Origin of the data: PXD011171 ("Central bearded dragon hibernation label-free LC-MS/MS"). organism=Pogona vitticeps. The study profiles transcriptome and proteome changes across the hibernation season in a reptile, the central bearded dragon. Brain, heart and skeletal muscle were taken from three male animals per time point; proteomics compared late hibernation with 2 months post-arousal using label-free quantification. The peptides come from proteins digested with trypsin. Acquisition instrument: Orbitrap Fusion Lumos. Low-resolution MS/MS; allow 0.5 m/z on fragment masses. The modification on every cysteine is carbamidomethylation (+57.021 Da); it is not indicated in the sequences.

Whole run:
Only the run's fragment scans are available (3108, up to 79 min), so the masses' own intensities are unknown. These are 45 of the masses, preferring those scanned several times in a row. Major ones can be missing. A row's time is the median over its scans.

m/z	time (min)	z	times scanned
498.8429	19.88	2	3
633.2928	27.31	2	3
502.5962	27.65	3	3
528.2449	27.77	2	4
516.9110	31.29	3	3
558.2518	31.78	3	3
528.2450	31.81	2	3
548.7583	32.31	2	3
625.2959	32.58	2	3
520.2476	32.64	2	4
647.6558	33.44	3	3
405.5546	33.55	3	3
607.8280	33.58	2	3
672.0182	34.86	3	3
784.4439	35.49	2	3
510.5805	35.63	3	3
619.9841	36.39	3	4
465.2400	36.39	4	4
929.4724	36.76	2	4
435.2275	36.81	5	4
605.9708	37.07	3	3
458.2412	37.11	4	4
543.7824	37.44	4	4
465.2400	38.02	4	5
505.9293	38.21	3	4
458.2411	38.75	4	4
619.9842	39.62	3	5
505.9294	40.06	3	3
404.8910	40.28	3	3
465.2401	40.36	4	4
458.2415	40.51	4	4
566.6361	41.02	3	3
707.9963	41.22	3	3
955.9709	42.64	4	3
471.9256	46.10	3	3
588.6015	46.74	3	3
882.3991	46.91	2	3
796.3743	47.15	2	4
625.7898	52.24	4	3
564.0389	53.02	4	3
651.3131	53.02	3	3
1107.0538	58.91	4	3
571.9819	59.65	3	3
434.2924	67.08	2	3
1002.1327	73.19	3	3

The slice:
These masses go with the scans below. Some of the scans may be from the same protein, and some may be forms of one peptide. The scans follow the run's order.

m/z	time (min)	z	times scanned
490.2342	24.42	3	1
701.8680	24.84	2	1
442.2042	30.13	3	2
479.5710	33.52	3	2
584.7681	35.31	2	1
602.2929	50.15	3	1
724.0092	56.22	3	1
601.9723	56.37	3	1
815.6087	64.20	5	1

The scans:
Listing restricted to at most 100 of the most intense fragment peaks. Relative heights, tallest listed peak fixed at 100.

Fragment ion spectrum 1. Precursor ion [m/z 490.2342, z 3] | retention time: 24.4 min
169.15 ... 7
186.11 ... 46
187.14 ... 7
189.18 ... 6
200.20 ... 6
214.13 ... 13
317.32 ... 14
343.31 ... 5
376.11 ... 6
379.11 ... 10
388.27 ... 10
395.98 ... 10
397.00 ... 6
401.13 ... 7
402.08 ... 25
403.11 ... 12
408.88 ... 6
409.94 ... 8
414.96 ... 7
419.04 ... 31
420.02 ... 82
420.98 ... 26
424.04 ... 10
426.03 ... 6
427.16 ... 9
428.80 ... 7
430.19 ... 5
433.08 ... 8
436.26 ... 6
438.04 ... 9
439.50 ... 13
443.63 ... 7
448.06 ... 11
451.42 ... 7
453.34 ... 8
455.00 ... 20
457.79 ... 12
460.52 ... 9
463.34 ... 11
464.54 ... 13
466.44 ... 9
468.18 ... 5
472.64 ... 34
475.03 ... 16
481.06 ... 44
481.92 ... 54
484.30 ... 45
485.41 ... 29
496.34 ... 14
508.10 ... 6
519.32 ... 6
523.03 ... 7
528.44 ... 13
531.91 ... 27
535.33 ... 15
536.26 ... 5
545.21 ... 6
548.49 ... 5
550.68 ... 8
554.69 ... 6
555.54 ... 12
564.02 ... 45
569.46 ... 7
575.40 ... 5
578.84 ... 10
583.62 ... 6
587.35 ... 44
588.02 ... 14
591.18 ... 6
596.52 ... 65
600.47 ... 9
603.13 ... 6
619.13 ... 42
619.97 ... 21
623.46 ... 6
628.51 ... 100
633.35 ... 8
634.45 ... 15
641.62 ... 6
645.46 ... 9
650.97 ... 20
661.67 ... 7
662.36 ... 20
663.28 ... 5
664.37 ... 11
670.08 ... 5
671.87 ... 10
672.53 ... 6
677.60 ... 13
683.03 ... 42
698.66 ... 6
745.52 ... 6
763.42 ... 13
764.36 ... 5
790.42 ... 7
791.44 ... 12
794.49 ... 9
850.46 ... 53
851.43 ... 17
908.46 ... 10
Top hit: NVEAM(ox)SGM(ox)EGRKK (firm)
From: Troponin I, slow skeletal muscle (TNNI1, A0ABM5G6G3)
Peak labels: 186.11 (a2); 214.13 (b2); 343.31 (b3); 455.00 (y8++); 484.30 (prec-H2O+++); 528.44 (y9++); 564.02 (y10++); 628.51 (y11++); 908.46 (y8)

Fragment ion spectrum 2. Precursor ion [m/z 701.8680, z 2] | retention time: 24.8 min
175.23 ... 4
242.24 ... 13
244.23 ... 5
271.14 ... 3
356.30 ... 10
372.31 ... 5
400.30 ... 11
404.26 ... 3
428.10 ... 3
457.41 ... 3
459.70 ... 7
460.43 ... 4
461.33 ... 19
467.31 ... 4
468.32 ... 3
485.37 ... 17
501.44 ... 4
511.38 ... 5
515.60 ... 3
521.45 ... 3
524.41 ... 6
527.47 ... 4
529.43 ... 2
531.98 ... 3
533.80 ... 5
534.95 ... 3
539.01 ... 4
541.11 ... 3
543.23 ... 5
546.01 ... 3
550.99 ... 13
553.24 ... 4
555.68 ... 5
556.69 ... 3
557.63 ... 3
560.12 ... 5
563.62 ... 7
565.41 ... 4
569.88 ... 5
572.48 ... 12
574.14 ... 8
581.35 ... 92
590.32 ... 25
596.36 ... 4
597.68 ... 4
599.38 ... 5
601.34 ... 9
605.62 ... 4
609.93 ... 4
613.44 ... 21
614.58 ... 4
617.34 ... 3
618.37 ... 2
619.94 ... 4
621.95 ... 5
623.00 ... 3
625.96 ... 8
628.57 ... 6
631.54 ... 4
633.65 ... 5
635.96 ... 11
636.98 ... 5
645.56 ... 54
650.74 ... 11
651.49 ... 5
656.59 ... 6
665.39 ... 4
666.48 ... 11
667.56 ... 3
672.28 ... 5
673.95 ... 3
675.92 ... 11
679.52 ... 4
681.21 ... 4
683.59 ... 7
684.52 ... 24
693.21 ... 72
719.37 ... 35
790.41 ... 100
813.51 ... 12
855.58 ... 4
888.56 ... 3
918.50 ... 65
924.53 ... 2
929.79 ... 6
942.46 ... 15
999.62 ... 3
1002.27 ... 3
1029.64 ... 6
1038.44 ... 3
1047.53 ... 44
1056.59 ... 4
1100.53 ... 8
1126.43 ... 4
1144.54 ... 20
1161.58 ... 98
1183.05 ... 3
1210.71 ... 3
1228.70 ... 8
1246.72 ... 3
Top hit: LKNEKAEEGGTAR (firm)
From: Obscurin isoform X5 (OBSCN, A0ABM5GMQ0)
Peak labels: 175.23 (y1); 242.24 (b2); 356.30 (b3); 404.26 (y4); 457.41 (a4); 461.33 (y5); 467.31 (b4-H2O); 485.37 (b4); 572.48 (y11-H2O++); 581.35 (y11++); 590.32 (y6); 596.36 (b5-NH3); 613.44 (b5); 614.58 (b5 M+1); 645.56 (y12++); 666.48 (b6-H2O); 684.52 (b6); 693.21 (prec-H2O++); 719.37 (y7); 790.41 (y8); 813.51 (b7); 918.50 (y9); 924.53 (b8-H2O); 942.46 (b8); 999.62 (b9); 1047.53 (y10); 1056.59 (b10); 1144.54 (y11-NH3); 1161.58 (y11); 1210.71 (b12-H2O); 1228.70 (b12)

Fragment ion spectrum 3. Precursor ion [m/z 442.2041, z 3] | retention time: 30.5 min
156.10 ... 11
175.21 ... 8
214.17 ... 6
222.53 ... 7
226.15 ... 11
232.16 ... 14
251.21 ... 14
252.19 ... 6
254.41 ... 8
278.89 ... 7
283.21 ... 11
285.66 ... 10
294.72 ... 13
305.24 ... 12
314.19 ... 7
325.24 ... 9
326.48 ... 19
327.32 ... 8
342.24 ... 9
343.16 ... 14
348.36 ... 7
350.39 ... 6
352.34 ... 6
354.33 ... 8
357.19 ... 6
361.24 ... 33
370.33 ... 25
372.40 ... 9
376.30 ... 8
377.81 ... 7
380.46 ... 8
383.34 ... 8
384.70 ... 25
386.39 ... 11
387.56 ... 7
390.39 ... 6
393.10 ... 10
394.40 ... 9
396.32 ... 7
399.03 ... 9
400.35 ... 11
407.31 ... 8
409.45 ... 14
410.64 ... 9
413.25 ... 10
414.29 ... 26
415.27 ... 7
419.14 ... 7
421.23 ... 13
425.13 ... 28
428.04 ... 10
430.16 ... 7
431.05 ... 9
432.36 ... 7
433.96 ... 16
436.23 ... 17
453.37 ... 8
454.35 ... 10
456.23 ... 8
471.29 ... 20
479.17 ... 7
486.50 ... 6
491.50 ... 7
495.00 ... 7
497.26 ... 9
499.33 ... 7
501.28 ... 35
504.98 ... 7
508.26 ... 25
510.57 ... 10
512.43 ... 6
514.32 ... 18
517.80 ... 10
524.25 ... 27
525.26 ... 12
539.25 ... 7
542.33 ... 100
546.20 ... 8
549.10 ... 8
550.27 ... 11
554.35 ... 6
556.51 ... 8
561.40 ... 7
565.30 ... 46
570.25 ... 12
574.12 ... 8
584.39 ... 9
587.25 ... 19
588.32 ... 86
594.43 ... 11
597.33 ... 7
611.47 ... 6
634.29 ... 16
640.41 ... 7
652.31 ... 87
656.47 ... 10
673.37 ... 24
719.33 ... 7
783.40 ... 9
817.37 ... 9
Top hit: KNVEAMSGM(ox)EGR (firm)
From: Troponin I, slow skeletal muscle (TNNI1, A0ABM5G6G3)
Peak labels: 175.21 (y1); 214.17 (y2-H2O); 226.15 (b2-NH3); 232.16 (y2); 325.24 (b3-NH3); 342.24 (b3); 343.16 (y3-H2O); 361.24 (y3); 409.45 (b8++); 471.29 (b4); 508.26 (y4); 514.32 (a5); 542.33 (b5); 565.30 (y5); 652.31 (y6); 673.37 (b6); 783.40 (y7); 817.37 (b8)

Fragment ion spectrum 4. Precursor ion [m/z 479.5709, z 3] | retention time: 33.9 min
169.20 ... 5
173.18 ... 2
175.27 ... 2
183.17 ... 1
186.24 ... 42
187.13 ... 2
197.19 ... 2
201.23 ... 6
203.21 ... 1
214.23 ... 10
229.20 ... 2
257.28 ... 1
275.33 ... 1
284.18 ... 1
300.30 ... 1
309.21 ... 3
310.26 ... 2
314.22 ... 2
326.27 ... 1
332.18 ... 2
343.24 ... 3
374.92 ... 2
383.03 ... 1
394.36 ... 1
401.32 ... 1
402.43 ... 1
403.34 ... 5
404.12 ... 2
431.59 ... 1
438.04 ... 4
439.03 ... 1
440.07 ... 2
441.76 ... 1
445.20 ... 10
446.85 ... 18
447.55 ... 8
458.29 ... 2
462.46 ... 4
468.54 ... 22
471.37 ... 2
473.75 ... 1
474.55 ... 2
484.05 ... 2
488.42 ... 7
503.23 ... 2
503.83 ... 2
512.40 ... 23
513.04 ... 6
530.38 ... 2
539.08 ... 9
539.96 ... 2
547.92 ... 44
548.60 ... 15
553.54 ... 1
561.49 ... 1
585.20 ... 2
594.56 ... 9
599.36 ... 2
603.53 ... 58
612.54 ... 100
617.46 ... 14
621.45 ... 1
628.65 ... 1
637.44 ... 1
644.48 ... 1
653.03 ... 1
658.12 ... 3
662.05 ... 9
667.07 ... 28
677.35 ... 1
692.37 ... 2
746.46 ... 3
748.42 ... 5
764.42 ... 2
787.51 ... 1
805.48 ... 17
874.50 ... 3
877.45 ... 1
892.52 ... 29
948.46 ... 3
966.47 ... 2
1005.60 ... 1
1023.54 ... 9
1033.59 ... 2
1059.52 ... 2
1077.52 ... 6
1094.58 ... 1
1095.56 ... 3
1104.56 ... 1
Relative to scan 1, this peptide measures about 31.99 Da lighter. Shared peaks include that scan's b2 and b3. Moved by the same mass, divided by the ion's charge: that scan's y9++ to 512.40, y10++ to 547.92, y11++ to 612.54.
Top hit: NVEAMSGMEGRKK (firm)
From: Troponin I, slow skeletal muscle (TNNI1, A0ABM5G6G3)
Peak labels: 186.24 (a2); 214.23 (b2); 309.21 (y5++); 343.24 (b3); 403.34 (y7++); 446.85 (y8++); 488.42 (y4); 512.40 (y9++); 539.08 (y10-H2O++); 547.92 (y10++); 603.53 (y11-H2O++); 612.54 (y11++); 617.46 (y5); 662.05 (y12++); 748.42 (y6); 805.48 (y7); 874.50 (y8-H2O); 892.52 (y8); 1023.54 (y9); 1077.52 (y10-NH3)

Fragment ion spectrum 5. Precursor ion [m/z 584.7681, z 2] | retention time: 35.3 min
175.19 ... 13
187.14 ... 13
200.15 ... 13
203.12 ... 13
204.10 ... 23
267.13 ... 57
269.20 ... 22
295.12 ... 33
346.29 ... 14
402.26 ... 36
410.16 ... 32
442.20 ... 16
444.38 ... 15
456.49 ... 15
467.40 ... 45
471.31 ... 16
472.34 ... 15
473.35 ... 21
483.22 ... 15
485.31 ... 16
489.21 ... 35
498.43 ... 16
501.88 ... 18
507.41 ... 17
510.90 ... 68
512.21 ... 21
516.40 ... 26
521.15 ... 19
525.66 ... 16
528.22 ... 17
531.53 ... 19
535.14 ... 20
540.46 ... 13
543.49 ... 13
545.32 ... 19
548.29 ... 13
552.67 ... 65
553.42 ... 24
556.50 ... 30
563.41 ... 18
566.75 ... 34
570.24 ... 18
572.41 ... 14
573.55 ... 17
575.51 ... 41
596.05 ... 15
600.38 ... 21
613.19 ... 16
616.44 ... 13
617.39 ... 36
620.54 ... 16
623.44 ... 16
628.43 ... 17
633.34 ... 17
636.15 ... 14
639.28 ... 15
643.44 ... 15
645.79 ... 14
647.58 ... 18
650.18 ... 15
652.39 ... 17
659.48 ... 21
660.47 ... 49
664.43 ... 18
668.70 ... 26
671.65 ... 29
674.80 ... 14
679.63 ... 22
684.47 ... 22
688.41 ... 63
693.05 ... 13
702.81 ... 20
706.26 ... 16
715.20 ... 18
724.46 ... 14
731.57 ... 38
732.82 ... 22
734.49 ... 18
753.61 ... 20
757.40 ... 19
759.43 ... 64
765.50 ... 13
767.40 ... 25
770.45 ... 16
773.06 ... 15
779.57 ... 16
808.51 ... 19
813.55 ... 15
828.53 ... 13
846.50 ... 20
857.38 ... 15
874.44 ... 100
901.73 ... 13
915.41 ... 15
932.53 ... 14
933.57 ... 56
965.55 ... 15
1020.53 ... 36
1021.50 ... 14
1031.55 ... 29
Top hit: M(ox)FDAAKSPTGQ (firm)
From: Troponin I, slow skeletal muscle (TNNI1, A0ABM5G6G3)
Peak labels: 187.14 (y2-NH3); 204.10 (y2); 267.13 (a2); 295.12 (b2); 402.26 (y4); 410.16 (b3); 489.21 (y5); 575.51 (prec-H2O++); 600.38 (y6-NH3); 617.39 (y6); 688.41 (y7); 759.43 (y8); 767.40 (b7); 874.44 (y9); 965.55 (b9); 1021.50 (y10)

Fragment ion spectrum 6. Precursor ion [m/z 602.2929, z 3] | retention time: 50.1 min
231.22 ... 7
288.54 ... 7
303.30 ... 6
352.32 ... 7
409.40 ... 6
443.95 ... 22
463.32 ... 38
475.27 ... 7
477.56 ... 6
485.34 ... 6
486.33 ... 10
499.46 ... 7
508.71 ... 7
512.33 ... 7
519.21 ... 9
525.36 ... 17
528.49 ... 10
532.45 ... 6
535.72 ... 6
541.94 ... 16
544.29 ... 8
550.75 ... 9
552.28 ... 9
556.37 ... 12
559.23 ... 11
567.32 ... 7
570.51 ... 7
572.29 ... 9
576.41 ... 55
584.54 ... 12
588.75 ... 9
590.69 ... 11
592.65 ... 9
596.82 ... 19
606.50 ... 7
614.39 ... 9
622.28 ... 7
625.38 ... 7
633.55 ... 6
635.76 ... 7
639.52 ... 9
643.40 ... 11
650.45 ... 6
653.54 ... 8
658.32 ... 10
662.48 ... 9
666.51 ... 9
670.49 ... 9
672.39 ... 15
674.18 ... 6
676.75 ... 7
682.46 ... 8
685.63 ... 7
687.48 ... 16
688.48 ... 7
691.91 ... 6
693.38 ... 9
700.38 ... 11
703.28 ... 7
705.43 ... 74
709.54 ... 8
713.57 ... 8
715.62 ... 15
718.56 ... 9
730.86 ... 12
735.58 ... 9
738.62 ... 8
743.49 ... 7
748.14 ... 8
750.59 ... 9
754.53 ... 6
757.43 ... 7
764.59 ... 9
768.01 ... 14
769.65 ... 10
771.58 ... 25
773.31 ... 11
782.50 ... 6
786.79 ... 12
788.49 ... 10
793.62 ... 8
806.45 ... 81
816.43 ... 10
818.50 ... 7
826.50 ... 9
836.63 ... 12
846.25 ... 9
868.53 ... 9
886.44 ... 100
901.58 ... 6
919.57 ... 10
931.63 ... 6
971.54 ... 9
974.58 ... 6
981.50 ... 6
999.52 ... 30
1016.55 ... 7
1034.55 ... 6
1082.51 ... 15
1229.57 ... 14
Top hit: ITHGFSGADLTEICQR (firm)
From: vesicle-fusing ATPase (LOC110082643, A0ABM5FM00)
Peak labels: 303.30 (y2); 352.32 (b3); 409.40 (b4); 443.95 (b9++); 463.32 (y3); 541.94 (b11-H2O++); 550.75 (b11++); 556.37 (b5); 576.41 (y4); 643.40 (b6); 682.46 (b7-H2O); 700.38 (b7); 705.43 (y5); 718.56 (y13-H2O++); 771.58 (b8); 806.45 (y6); 886.44 (b9); 901.58 (y7-H2O); 919.57 (y7); 981.50 (b10-H2O); 999.52 (b10); 1016.55 (y8-H2O); 1034.55 (y8); 1229.57 (b12)

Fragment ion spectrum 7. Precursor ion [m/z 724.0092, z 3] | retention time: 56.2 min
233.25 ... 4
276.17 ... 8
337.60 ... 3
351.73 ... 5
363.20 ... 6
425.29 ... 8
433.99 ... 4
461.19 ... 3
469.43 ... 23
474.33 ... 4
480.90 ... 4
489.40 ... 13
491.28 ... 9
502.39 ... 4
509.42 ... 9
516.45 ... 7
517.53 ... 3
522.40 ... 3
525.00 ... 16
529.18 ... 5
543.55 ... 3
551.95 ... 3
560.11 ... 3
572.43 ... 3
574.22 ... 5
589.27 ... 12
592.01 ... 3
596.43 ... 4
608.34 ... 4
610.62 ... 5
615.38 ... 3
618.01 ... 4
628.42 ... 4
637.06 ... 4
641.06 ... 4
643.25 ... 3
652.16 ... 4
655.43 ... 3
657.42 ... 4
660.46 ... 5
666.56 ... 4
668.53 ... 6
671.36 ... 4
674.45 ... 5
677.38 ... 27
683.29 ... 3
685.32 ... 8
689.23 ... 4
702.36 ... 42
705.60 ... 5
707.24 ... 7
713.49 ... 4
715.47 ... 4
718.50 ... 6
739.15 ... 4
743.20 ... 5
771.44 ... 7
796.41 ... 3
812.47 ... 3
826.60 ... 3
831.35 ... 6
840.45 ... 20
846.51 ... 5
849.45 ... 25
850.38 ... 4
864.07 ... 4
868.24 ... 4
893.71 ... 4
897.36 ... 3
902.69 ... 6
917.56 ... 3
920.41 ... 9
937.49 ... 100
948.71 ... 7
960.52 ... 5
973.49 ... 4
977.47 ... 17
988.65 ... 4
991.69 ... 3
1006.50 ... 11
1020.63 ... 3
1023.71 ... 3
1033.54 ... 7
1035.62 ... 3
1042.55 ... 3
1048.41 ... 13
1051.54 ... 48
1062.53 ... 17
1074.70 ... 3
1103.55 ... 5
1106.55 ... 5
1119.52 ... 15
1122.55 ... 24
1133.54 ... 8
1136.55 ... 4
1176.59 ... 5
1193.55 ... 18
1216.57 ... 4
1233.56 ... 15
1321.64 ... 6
Top hit: KCANDIFQAANPYWQTSR (firm)
From: E3 ubiquitin-protein ligase TRIM63 (TRIM63, A0A6J0UFI3)
Peak labels: 363.20 (y3); 469.43 (y7++); 489.40 (b8++); 491.28 (y4); 525.00 (b9++); 589.27 (b5); 677.38 (y5); 685.32 (b6-NH3); 702.36 (b6); 840.45 (y6); 849.45 (b7); 850.38 (b7 M+1); 920.41 (y7-NH3); 937.49 (y7); 977.47 (b8); 1033.54 (y8-H2O); 1048.41 (b9); 1051.54 (y8); 1119.52 (b10); 1122.55 (y9); 1193.55 (y10); 1233.56 (b11); 1321.64 (y11)

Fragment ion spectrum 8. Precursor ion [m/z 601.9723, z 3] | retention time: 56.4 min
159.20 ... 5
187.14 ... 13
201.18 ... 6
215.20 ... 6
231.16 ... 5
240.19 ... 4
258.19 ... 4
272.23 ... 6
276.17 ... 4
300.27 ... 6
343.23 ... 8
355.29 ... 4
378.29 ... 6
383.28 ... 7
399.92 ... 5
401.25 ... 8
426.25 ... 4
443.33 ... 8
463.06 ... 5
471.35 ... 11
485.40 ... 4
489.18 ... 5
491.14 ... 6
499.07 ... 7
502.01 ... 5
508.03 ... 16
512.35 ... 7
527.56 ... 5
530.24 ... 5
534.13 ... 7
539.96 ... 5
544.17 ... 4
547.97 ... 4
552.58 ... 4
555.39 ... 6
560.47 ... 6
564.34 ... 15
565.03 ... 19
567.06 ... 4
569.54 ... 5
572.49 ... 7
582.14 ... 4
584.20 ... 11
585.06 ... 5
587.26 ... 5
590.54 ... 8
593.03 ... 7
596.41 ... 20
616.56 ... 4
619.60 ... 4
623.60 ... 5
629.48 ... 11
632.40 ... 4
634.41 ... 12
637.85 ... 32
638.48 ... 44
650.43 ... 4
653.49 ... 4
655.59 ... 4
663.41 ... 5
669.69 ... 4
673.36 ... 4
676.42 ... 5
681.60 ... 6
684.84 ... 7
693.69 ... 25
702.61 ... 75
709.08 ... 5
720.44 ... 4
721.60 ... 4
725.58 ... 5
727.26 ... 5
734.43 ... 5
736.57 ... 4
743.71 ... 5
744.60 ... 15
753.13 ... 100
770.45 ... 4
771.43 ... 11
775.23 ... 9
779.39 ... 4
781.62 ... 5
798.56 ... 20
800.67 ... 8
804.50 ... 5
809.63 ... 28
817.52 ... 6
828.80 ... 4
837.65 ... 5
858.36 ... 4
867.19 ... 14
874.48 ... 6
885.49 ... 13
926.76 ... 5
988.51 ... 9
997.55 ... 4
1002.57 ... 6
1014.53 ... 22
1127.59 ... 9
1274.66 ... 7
Top hit: ADLTEFIENHYKAPR (firm)
From: Cytochrome b-c1 complex subunit 1, mitochondrial (UQCRC1, A0A6J0TZD8)
Peak labels: 159.20 (a2); 187.14 (b2); 300.27 (b3); 343.23 (y3); 401.25 (b4); 443.33 (y7++); 471.35 (y4); 508.03 (y8++); 530.24 (b5); 564.34 (y9++); 634.41 (y5); 637.85 (y10++); 702.61 (y11++); 753.13 (y12++); 771.43 (y6); 800.67 (y13-H2O++); 809.63 (y13++); 867.19 (y14++); 885.49 (y7); 1014.53 (y8); 1127.59 (y9); 1274.66 (y10)

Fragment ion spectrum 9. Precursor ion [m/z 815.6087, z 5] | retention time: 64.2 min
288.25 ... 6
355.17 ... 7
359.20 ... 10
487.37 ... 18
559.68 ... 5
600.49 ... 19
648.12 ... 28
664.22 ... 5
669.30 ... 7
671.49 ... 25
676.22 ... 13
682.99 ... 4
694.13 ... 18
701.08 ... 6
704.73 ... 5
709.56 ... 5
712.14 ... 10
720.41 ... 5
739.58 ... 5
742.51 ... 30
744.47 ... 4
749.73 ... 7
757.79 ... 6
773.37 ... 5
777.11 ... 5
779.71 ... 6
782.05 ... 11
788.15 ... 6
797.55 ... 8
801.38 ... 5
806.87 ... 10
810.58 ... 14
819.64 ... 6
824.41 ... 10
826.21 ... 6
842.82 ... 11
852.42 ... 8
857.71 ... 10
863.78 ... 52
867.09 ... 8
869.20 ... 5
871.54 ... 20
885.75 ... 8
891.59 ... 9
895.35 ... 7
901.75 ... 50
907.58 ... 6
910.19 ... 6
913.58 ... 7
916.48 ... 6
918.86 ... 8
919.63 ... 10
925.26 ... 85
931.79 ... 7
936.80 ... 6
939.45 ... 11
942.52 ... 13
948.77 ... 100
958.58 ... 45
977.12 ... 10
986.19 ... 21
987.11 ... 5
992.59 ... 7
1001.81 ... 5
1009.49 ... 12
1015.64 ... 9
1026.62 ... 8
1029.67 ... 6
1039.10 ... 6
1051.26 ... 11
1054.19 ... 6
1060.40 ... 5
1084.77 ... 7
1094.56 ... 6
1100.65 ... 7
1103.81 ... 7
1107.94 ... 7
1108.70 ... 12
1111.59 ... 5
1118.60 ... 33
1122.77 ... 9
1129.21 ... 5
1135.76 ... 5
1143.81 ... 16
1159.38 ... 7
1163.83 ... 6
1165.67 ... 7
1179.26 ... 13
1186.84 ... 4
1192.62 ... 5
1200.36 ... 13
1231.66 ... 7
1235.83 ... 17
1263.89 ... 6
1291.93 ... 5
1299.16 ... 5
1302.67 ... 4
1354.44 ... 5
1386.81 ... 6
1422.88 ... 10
Top hit: NMKLADDVDLERVANETHGHVGADLAALCSEAALQAIR (firm)
From: vesicle-fusing ATPase (LOC110082643, A0ABM5FM00)
Peak labels: 288.25 (y2); 359.20 (y3); 487.37 (y4 or b4); 600.49 (y5); 671.49 (y6); 742.51 (y7); 797.55 (y23+++); 863.78 (b24+++); 871.54 (y8); 925.26 (b26+++); 948.77 (b27+++); 958.58 (y9); 1100.65 (y10-H2O); 1118.60 (y10); 1231.66 (y11); 1302.67 (y12); 1386.81 (b26++)

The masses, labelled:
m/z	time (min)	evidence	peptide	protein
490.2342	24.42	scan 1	NVEAM(ox)SGM(ox)EGRKK	TNNI1
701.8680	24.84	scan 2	LKNEKAEEGGTAR	OBSCN
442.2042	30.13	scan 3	KNVEAMSGM(ox)EGR	TNNI1
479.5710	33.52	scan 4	NVEAMSGMEGRKK	TNNI1
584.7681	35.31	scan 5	M(ox)FDAAKSPTGQ	TNNI1
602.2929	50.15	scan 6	ITHGFSGADLTEICQR	vesicle-fusing ATPase (A0ABM5FM00)
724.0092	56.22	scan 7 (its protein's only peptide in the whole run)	KCANDIFQAANPYWQTSR	TRIM63 (rests on one peptide)
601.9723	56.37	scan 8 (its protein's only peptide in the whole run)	ADLTEFIENHYKAPR	UQCRC1 (rests on one peptide)
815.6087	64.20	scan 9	NMKLADDVDLERVANETHGHVGADLAALCSEAALQAIR	vesicle-fusing ATPase (A0ABM5FM00)

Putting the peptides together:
- Scans 1, 3, 4 and 5: 3 peptides of Troponin I, slow skeletal muscle (TNNI1, A0ABM5G6G3). These scans cover residues 142-166 of its 166 residues.
- Scans 6 and 9: 2 peptides of vesicle-fusing ATPase (LOC110082643, A0ABM5FM00). These scans cover residues 388-425 and 679-694 of its 811 residues.